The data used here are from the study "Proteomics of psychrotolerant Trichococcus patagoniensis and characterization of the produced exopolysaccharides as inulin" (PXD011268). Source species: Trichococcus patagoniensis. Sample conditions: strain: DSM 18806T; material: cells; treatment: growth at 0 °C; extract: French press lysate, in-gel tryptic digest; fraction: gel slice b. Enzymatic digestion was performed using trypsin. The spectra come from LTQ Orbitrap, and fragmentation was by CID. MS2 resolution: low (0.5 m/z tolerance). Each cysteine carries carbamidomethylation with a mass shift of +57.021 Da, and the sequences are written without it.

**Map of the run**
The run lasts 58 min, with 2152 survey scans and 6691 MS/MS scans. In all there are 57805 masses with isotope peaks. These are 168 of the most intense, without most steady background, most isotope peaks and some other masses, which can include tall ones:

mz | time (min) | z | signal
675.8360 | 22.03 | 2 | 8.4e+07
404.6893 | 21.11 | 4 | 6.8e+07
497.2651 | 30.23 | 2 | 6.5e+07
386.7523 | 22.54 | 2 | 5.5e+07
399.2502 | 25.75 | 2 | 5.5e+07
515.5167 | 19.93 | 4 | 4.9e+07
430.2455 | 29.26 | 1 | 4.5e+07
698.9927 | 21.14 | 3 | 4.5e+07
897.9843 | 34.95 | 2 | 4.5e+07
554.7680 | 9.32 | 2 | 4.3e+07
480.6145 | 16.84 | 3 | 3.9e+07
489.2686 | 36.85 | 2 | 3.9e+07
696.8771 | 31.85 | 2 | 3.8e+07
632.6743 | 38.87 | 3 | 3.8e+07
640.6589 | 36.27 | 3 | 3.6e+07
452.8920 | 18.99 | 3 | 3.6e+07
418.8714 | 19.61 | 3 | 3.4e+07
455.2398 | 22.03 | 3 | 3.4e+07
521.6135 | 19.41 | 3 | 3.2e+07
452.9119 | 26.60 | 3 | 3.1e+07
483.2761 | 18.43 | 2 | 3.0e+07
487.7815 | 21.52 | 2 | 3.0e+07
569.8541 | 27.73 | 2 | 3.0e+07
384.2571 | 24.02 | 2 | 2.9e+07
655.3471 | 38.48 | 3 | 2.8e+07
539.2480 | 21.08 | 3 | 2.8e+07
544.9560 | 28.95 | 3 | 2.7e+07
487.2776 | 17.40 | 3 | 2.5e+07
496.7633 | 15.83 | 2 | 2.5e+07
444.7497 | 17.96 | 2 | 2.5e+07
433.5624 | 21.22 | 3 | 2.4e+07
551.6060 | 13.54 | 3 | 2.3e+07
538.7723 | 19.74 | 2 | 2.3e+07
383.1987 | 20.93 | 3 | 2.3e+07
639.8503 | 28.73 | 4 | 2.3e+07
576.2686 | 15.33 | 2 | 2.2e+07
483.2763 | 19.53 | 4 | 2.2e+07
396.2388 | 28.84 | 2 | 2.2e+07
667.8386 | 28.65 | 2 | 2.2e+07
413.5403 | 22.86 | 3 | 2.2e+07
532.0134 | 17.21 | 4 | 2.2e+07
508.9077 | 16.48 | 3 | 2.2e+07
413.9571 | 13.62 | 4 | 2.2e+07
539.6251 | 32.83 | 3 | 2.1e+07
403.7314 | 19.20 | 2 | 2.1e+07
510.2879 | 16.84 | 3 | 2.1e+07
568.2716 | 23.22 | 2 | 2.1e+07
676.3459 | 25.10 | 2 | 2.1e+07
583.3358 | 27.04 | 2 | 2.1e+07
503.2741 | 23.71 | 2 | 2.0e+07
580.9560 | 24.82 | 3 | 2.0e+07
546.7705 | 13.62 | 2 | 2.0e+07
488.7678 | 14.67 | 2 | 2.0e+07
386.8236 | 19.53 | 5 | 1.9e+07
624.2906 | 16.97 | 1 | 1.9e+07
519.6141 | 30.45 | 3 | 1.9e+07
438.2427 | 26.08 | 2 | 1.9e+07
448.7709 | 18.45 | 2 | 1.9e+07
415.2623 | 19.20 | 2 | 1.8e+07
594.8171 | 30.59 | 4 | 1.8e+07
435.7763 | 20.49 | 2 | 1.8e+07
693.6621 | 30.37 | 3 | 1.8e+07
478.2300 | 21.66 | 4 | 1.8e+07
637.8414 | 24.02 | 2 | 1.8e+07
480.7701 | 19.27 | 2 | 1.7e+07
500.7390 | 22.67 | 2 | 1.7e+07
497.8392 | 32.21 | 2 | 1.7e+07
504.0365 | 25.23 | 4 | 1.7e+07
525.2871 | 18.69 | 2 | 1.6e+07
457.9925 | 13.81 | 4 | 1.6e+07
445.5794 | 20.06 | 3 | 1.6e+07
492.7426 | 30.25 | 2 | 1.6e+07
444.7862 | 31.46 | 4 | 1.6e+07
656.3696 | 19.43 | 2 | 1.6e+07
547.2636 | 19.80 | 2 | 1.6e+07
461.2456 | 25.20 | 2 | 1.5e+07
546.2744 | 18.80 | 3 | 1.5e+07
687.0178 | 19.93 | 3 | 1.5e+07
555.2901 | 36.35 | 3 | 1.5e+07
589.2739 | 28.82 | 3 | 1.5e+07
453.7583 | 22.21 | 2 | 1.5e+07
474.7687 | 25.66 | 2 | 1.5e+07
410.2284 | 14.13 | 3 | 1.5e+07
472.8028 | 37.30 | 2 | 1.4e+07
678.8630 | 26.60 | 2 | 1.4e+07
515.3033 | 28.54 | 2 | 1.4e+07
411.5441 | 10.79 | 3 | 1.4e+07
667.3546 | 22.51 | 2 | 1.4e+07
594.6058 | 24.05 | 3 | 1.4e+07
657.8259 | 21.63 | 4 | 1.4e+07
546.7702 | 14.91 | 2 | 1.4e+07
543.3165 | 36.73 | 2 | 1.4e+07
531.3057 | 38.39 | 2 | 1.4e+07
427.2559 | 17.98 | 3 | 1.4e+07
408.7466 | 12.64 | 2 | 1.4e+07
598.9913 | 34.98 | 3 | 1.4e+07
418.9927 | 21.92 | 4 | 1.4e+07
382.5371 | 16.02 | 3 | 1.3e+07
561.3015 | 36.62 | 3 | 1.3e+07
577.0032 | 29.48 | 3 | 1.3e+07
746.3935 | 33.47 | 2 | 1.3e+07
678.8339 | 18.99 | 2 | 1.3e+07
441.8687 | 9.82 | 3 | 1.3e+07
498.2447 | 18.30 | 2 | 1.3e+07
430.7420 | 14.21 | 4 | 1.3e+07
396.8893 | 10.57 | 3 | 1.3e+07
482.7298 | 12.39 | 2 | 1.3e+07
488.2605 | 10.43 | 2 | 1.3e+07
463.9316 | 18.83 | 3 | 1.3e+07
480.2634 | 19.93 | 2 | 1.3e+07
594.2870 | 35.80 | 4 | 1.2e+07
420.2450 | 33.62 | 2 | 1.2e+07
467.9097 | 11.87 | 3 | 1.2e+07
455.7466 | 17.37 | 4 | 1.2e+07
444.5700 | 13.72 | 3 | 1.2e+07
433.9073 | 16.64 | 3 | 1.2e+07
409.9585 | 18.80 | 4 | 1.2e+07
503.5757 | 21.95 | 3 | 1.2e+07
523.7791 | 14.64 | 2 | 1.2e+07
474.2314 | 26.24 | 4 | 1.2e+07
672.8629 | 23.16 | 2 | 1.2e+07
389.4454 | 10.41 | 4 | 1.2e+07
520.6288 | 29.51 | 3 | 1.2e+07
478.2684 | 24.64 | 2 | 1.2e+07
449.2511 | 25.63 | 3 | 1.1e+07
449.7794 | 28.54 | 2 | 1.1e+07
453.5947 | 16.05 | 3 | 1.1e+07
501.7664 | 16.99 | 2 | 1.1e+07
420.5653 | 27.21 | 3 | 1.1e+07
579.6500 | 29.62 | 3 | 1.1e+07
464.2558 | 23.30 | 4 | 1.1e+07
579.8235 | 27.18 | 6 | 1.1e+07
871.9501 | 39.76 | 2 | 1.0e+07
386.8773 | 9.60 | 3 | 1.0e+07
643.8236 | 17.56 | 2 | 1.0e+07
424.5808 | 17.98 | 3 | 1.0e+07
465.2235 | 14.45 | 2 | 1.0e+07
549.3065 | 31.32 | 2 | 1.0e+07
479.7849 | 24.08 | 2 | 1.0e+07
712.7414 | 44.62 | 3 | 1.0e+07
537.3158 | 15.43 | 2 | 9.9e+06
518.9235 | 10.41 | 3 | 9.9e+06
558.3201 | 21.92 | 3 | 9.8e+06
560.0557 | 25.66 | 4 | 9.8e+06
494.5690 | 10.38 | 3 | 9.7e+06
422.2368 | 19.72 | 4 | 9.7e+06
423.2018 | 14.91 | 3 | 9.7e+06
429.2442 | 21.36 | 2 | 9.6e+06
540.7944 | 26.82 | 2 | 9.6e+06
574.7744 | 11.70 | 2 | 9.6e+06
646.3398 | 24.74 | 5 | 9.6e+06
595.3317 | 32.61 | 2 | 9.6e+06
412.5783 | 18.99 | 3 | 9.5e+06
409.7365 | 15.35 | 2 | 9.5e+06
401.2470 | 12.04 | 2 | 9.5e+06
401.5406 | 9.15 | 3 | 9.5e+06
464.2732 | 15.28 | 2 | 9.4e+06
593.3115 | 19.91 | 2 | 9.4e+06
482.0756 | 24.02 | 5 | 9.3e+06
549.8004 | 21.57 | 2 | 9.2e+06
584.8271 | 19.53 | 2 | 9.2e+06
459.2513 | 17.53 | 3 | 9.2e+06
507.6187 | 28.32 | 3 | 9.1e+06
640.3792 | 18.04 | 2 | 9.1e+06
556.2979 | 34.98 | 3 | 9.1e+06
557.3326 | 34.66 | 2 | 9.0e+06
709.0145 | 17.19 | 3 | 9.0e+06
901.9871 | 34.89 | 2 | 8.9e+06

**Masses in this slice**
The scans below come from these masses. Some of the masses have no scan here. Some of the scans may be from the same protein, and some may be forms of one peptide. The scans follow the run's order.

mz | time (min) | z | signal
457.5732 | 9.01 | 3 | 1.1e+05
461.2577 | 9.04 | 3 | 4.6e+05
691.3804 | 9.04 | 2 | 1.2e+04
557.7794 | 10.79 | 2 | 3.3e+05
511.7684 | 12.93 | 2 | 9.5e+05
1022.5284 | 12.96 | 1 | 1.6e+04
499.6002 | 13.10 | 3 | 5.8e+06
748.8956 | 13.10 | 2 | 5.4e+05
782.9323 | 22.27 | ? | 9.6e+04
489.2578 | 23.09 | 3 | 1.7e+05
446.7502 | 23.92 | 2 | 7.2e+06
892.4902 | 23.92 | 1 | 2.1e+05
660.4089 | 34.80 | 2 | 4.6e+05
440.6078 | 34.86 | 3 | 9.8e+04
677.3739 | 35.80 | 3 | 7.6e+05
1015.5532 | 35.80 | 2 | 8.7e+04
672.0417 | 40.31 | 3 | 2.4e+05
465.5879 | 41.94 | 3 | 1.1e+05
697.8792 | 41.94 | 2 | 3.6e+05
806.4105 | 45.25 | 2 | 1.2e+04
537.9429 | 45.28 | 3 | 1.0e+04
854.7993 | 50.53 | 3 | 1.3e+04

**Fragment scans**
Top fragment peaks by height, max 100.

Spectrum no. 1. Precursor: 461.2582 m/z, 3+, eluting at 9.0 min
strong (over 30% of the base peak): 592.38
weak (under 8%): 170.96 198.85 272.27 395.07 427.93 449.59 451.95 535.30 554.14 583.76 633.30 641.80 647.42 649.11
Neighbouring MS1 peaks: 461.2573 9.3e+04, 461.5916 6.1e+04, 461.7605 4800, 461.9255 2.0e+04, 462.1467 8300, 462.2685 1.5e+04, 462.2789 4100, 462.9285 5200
Top hit: VVNGNPNVKPSTR (0.90)
Ions assigned:
449.59: y8 2+
535.30: y10 2+
592.38: y11 2+
641.80: y12 2+

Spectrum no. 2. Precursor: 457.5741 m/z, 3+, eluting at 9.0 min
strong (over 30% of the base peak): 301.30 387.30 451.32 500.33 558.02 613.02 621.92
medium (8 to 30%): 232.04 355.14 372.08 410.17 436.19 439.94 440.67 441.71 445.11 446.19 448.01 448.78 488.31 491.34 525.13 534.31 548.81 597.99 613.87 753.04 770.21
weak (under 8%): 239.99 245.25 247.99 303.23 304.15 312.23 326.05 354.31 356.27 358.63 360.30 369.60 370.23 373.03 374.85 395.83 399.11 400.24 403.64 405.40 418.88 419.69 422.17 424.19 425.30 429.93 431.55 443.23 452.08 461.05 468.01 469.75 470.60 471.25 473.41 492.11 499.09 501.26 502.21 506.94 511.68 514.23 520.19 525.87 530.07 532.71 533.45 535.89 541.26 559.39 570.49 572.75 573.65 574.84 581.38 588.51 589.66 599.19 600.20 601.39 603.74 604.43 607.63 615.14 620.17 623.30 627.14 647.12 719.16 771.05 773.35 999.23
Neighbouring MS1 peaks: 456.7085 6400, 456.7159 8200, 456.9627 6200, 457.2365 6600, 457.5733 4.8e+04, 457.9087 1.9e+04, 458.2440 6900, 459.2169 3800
Top hit: KQDPEGDLGRQK (0.99)
Ions assigned:
301.30: y5 2+
355.14: b3-NH3
372.08: b3
373.03: b3 iso1
387.30: y7 2+
488.31: y4
491.34: y9-H2O 2+
500.33: y9 2+
548.81: b10 2+ or y10-H2O 2+
558.02: y10 2+
597.99: b5
599.19: b5 iso1
601.39: y5
613.02: b11 2+
621.92: y11 2+
770.21: b7
771.05: b7 iso1
773.35: y7

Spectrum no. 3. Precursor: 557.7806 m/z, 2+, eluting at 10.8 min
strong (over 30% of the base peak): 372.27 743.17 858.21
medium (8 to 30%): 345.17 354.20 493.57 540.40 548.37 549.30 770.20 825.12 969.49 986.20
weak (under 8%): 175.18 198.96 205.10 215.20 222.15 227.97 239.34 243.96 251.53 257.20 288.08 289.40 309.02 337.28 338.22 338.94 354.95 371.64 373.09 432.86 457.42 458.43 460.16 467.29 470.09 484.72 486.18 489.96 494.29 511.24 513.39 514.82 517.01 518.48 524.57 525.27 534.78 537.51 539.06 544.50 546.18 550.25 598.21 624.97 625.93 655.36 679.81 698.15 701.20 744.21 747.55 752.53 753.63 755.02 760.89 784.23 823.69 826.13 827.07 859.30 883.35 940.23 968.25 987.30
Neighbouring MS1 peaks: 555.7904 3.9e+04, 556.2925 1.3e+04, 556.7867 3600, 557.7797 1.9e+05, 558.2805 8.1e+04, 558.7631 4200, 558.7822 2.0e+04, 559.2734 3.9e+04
Compared with scan 2, this peptide measures about 256.15 Da lighter. Shared peaks include that scan's b5 and b7. Moved by the same mass, divided by the ion's charge: that scan's y5 to 345.17 (y3 here), y7 to 517.01 (y5 here), y11 2+ to 493.57 (y9 2+ here).
Top hit: KQDPEGDLGR (0.99)
Ions assigned:
257.20: b2
345.17: y3
354.20: b3-H2O
354.95: b3-NH3
372.27: y7 2+ or b3
493.57: y9 2+
517.01: y5
548.37: precursor-H2O 2+
598.21: b5
743.17: y7
744.21: y7 iso1
770.20: b7
858.21: y8
859.30: y8 iso1
883.35: b8
940.23: b9
968.25: y9-H2O
986.20: y9
987.30: y9 iso1

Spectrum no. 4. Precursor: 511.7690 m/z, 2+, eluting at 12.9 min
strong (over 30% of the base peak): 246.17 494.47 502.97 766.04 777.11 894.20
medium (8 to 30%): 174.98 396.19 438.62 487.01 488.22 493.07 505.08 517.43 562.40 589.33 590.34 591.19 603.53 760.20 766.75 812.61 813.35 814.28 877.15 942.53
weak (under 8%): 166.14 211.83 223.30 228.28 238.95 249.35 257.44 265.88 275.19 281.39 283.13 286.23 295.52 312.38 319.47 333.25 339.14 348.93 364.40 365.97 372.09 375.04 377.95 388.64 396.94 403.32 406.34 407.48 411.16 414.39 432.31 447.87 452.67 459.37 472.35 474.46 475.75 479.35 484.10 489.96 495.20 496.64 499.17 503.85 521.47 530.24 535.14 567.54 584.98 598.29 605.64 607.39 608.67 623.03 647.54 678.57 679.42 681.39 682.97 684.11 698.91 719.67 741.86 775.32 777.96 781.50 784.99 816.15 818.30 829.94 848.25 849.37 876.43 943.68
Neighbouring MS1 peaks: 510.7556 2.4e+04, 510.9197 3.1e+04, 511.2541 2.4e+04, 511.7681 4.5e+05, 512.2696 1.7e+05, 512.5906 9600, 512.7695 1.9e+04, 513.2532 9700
Top hit: KQYDIEAR (0.99)
Ions assigned:
174.98: y1
246.17: y2
375.04: y3
438.62: y7-H2O 2+
488.22: y4
502.97: precursor-H2O 2+
535.14: b4
760.20: b6-NH3
766.04: y6
777.11: b6
777.96: b6 iso1
848.25: b7
894.20: y7

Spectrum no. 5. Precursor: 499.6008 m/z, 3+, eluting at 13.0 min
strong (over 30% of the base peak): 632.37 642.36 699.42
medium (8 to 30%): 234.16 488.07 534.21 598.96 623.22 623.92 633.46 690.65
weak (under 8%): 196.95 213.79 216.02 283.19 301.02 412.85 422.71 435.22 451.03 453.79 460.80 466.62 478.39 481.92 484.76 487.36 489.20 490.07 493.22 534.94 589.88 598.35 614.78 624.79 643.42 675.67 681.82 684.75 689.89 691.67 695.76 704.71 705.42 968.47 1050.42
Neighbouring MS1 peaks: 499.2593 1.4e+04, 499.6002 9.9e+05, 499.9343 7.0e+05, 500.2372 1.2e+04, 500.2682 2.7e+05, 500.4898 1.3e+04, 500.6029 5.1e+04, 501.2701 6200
Top hit: VNSEVVHINRDSK (0.99)
Ions assigned:
196.95: b2-NH3
234.16: y2
466.62: y12 3+
484.76: y8 2+
487.36: y4-H2O
534.21: y9 2+
598.96: y10 2+
623.22: b11-H2O 2+
632.37: b11 2+
642.36: y11 2+
690.65: y12-H2O 2+
699.42: y12 2+

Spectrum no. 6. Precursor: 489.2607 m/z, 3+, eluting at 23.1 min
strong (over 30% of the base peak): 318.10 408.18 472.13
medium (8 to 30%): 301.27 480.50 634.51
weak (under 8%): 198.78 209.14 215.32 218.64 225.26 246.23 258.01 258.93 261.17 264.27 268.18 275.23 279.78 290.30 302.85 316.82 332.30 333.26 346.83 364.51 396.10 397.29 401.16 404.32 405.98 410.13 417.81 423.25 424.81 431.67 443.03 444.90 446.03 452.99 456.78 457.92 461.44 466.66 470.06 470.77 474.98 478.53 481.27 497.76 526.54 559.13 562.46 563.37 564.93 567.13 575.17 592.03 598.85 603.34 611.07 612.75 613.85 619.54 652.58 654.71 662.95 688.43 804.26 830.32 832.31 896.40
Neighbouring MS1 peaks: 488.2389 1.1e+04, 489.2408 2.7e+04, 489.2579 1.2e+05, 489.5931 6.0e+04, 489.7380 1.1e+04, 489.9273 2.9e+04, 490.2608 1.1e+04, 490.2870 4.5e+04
Top hit: MSNSDVKTKSAGIK (0.85)
Ions assigned:
408.18: y8-NH3 2+ or y8-H2O 2+
575.17: b11 2+
603.34: y6
832.31: y8

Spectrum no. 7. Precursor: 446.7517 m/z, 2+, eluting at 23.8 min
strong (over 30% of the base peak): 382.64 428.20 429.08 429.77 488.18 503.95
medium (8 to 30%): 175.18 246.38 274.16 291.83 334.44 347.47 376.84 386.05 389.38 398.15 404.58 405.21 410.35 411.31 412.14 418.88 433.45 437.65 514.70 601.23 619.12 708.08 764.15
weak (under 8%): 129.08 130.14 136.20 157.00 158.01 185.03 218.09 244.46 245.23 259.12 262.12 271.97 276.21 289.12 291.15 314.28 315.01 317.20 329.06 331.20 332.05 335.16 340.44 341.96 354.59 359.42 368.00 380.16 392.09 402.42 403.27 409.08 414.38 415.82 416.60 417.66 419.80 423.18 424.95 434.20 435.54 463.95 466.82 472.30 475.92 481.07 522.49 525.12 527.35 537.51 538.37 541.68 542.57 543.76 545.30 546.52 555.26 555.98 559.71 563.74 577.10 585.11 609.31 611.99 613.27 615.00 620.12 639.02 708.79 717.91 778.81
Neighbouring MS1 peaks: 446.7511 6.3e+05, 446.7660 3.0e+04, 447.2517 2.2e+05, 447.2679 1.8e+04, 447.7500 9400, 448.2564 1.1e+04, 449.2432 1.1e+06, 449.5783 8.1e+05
Top hit: GAYIVDVR (0.98)
Ions assigned:
129.08: b2
175.18: y1
274.16: y2
291.83: b3
382.64: y6 2+
405.21: b4
437.65: precursor-H2O 2+
488.18: y4
503.95: b5
601.23: y5 or b6-H2O
619.12: b6
764.15: y6

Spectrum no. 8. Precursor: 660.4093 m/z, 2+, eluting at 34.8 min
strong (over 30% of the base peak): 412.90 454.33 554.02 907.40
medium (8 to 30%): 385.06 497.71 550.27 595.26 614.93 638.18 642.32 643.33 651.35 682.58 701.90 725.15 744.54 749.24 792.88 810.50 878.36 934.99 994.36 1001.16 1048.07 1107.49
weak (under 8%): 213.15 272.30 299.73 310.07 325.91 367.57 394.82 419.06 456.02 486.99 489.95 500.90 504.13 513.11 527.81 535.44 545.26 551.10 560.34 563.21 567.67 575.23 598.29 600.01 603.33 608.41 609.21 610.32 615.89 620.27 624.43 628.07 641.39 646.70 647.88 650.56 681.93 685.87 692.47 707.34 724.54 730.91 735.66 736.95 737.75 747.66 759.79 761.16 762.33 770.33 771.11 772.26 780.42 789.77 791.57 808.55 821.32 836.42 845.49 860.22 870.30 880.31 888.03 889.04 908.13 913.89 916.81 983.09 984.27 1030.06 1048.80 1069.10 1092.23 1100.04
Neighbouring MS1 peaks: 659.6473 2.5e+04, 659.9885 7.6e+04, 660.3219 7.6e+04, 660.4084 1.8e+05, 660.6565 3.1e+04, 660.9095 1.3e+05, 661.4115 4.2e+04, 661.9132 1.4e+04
Top hit: LVLSPGASPILPR (0.99)
Ions assigned:
385.06: y3
454.33: y9 2+
497.71: y10 2+
554.02: y11 2+
595.26: y5
620.27: b7-H2O
638.18: b7
651.35: precursor-H2O 2+
707.34: b8-H2O
725.15: b8
810.50: y8
907.40: y9
994.36: y10
1107.49: y11

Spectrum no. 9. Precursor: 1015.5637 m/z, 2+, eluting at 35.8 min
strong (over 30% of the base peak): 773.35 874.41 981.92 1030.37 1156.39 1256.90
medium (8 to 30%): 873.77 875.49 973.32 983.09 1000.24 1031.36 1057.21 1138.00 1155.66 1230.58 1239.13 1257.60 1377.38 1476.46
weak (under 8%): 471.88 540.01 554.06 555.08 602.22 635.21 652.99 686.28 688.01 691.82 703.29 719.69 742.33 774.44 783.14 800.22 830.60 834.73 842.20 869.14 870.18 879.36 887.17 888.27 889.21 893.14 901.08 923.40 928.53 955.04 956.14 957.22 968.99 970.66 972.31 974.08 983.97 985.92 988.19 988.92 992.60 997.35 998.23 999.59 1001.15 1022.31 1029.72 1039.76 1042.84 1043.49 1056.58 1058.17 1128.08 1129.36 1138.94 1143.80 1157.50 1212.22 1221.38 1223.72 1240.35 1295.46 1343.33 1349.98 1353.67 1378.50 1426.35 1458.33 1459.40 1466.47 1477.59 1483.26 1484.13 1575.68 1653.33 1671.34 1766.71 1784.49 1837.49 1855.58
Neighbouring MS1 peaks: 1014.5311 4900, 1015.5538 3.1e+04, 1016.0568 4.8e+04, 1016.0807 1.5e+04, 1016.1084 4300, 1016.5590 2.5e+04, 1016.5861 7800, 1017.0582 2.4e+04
Top hit: IAAQAVVM[+15.9949]SIGVTPETSLAR (0.99)
Ions assigned:
554.06: b6
555.08: b6 iso1
652.99: b7
773.35: y7
774.44: y7 iso1
800.22: b8
869.14: b9-H2O
874.41: y8
875.49: y8 iso1
887.17: b9
888.27: b9 iso1
923.40: y18 2+
956.14: y9-NH3
972.31: a10
973.32: y9
1000.24: b10
1001.15: b10 iso1
1030.37: y10
1031.36: y10 iso1
1057.21: b11
1058.17: b11 iso1
1156.39: b12
1157.50: b12 iso1
1230.58: y12
1257.60: b13
1377.38: y13
1378.50: y13 iso1
1459.40: y14-NH3
1476.46: y14
1477.59: y14 iso1
1575.68: y15
1766.71: b18-H2O
1855.58: b19

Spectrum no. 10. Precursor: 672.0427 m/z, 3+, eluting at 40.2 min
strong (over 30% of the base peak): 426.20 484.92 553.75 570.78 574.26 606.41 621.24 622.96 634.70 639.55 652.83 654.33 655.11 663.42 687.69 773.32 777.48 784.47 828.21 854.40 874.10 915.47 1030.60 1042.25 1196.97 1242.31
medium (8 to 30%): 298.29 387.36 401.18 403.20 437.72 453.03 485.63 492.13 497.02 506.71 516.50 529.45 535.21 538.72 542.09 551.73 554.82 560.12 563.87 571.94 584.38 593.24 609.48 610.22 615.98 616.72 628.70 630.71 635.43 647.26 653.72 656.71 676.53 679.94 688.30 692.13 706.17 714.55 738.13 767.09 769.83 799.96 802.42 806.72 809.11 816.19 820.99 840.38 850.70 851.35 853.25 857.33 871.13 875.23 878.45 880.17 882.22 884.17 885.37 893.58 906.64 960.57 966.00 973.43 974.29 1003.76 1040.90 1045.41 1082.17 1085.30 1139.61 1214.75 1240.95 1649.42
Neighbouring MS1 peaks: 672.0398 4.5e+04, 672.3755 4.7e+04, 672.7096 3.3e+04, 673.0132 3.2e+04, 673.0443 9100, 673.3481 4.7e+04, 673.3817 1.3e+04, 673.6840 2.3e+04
Compared with scan 9, the neutral mass is about 16.01 Da lighter. The peaks in common include scan 9's y7, y9 and y10. Shifted by that mass, divided by the ion's charge: that scan's b8 to 784.47, y18 2+ to 915.47.
Top hit: IAAQAVVMSIGVTPETSLAR (0.99)
Ions assigned:
387.36: y7 2+
437.72: y8 2+
570.78: b12 2+
615.98: y12 2+
621.24: b13 2+
635.43: b7-H2O
676.53: y6
773.32: y7
784.47: b8
816.19: y16 2+
828.21: b17 2+
854.40: b9-NH3
880.17: y17 2+
915.47: y18 2+
973.43: y9
1030.60: y10

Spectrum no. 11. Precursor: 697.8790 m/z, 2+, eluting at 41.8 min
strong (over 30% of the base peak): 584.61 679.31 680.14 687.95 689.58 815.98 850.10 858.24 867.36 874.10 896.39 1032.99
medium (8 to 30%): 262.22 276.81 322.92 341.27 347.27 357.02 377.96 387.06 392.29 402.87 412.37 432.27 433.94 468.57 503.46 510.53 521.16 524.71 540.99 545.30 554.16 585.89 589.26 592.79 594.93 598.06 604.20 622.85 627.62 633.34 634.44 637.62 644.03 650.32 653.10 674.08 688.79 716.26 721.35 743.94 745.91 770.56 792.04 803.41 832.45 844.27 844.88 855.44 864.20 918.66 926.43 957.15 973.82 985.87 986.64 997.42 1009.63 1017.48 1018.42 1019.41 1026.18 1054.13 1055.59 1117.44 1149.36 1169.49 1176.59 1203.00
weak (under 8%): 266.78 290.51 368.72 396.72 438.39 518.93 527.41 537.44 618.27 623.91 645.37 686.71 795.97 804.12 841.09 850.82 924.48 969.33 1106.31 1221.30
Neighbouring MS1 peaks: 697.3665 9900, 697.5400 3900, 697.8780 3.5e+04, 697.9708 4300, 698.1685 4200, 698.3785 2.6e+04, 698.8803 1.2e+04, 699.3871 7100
Top hit: ILNGFEALQFSR (0.99)
Ions assigned:
322.92: b3-H2O
545.30: b5
584.61: y10 2+
650.32: y5
674.08: b6
689.58: precursor-NH3 2+
721.35: y6
841.09: b8-NH3
850.10: y7
858.24: b8
969.33: b9-NH3
997.42: y8

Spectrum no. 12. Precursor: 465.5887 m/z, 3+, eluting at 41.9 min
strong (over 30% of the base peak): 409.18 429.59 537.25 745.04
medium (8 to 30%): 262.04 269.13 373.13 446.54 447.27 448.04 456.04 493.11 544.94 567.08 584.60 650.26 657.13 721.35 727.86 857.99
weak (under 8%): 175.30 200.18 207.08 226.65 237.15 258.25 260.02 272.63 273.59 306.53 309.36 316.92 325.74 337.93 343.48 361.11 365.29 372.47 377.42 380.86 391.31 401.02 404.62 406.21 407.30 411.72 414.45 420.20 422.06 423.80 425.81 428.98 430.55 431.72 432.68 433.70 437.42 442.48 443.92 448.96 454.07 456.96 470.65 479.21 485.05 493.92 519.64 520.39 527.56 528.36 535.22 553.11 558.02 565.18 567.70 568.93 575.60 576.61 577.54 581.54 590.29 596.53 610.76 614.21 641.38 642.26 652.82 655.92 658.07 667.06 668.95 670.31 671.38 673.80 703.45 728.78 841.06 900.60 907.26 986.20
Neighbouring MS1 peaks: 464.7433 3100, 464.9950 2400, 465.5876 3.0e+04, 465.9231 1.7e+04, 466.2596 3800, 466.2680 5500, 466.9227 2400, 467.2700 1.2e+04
Same neutral mass as scan 11, at another charge and at about the same time. Recurring here: scan 11's y5, y6 and y10 2+.
Top hit: ILNGFEALQFSR (0.99)
Ions assigned:
262.04: y2
269.13: y4 2+
373.13: b7 2+
409.18: y3
429.59: b8 2+
537.25: y4
567.08: b10 2+
584.60: y10 2+
650.26: y5
721.35: y6
745.04: b7

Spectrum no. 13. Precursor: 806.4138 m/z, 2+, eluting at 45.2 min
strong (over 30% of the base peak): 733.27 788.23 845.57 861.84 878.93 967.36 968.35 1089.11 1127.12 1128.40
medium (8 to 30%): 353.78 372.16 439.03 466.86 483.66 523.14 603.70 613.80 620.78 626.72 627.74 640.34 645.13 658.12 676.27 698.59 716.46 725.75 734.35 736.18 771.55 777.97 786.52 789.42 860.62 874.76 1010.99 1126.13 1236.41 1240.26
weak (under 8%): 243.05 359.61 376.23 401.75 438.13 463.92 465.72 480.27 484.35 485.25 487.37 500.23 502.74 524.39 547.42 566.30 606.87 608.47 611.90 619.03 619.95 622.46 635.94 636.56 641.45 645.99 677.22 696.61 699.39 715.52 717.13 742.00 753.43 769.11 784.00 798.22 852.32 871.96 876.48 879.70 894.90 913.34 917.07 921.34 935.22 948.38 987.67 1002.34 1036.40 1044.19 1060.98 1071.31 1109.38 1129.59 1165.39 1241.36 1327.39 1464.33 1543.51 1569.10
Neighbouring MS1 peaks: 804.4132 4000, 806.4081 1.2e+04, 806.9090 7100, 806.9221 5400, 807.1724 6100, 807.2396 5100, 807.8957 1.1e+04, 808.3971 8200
Top hit: ELELCYAPLFGTAK (0.98)
Ions assigned:
243.05: b2
353.78: b3-H2O
372.16: b3
466.86: b4-H2O
523.14: y5
619.03: y6-NH3
620.78: y11 2+
635.94: y6
645.13: b5
645.99: b5 iso1
676.27: y12-H2O 2+
733.27: y7
734.35: y7 iso1
878.93: b7
967.36: y9
968.35: y9 iso1
1071.31: b9-H2O
1089.11: b9
1109.38: y10-H2O
1127.12: y10
1236.41: b10
1240.26: y11
1241.36: y11 iso1

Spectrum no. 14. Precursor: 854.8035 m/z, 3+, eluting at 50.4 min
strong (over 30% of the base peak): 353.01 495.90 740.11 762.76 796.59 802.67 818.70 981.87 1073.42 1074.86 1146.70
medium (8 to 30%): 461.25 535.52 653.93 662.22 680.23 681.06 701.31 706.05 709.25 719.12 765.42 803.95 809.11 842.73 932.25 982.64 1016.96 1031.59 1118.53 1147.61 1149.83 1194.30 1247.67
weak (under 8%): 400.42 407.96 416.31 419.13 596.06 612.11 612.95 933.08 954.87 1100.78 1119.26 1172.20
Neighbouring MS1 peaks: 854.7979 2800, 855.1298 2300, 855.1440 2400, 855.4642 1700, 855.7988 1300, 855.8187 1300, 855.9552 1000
Top hit: GVIGSSVVQVFELGAASTGLNEKTAK (0.99)
Ions assigned:
596.06: y12 2+
681.06: y14 2+
765.42: y23 3+
818.70: y16 2+
932.25: y18 2+
981.87: y19 2+
1031.59: y20 2+ or y10-NH3
1073.42: b11
1074.86: y21 2+
1118.53: y22 2+
1247.67: y13

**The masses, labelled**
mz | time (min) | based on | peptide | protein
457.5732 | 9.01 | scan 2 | KQDPEGDLGRQK | LytR family transcriptional attenuator (A0A2T5IQC6)
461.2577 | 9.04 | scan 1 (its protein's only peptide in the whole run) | VVNGNPNVKPSTR | Catabolite control protein A (A0A2T5IKK2) (rests on one peptide)
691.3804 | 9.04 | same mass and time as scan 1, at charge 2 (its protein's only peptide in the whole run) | VVNGNPNVKPSTR | Catabolite control protein A (A0A2T5IKK2) (rests on one peptide)
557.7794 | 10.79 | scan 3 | KQDPEGDLGR | LytR family transcriptional attenuator (A0A2T5IQC6)
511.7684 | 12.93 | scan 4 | KQYDIEAR | NADPH-dependent 2,4-dienoyl-CoA reductase/sulfur reductase-like enzyme (A0A2T5IKY5)
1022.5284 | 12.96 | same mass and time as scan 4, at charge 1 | KQYDIEAR | NADPH-dependent 2,4-dienoyl-CoA reductase/sulfur reductase-like enzyme (A0A2T5IKY5)
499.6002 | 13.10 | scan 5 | VNSEVVHINRDSK | NADPH-dependent 2,4-dienoyl-CoA reductase/sulfur reductase-like enzyme (A0A2T5IKY5)
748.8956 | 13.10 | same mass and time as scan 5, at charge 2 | VNSEVVHINRDSK | NADPH-dependent 2,4-dienoyl-CoA reductase/sulfur reductase-like enzyme (A0A2T5IKY5)
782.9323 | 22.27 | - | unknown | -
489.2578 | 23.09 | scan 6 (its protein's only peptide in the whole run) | MSNSDVKTKSAGIK | DNA-binding XRE family transcriptional regulator (A0A2T5IQ72) (rests on one peptide)
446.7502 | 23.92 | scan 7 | GAYIVDVR | NADPH-dependent 2,4-dienoyl-CoA reductase/sulfur reductase-like enzyme (A0A2T5IKY5)
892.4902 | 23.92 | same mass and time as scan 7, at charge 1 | GAYIVDVR | NADPH-dependent 2,4-dienoyl-CoA reductase/sulfur reductase-like enzyme (A0A2T5IKY5)
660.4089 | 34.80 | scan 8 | LVLSPGASPILPR | NADPH-dependent 2,4-dienoyl-CoA reductase/sulfur reductase-like enzyme (A0A2T5IKY5)
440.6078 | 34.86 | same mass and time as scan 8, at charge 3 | LVLSPGASPILPR | NADPH-dependent 2,4-dienoyl-CoA reductase/sulfur reductase-like enzyme (A0A2T5IKY5)
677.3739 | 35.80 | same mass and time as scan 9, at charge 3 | IAAQAVVM[+15.9949]SIGVTPETSLAR | NADPH-dependent 2,4-dienoyl-CoA reductase/sulfur reductase-like enzyme (A0A2T5IKY5)
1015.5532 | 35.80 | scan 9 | IAAQAVVM[+15.9949]SIGVTPETSLAR | NADPH-dependent 2,4-dienoyl-CoA reductase/sulfur reductase-like enzyme (A0A2T5IKY5)
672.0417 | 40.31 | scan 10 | IAAQAVVMSIGVTPETSLAR | NADPH-dependent 2,4-dienoyl-CoA reductase/sulfur reductase-like enzyme (A0A2T5IKY5)
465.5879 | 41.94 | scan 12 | ILNGFEALQFSR | LytR family transcriptional attenuator (A0A2T5IQC6)
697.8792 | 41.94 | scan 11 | ILNGFEALQFSR | LytR family transcriptional attenuator (A0A2T5IQC6)
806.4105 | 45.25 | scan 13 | ELELCYAPLFGTAK | NADPH-dependent 2,4-dienoyl-CoA reductase/sulfur reductase-like enzyme (A0A2T5IKY5)
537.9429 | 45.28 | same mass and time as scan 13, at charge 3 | ELELCYAPLFGTAK | NADPH-dependent 2,4-dienoyl-CoA reductase/sulfur reductase-like enzyme (A0A2T5IKY5)
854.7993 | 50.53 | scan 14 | GVIGSSVVQVFELGAASTGLNEKTAK | NADPH-dependent 2,4-dienoyl-CoA reductase/sulfur reductase-like enzyme (A0A2T5IKY5)

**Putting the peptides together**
- Scans 2, 3, 11 and 12: 3 peptides of LytR family transcriptional attenuator (C8U37_102135, A0A2T5IQC6). These scans cover residues 204-215 and 218-229 of its 406 residues.
- Scans 4, 5, 7, 8, 9, 10, 13 and 14: 7 peptides of NADPH-dependent 2,4-dienoyl-CoA reductase/sulfur reductase-like enzyme (C8U37_10848, A0A2T5IKY5). These scans cover residues 70-90, 110-122, 233-252, 323-348, 420-433 and 466-473 of its 565 residues.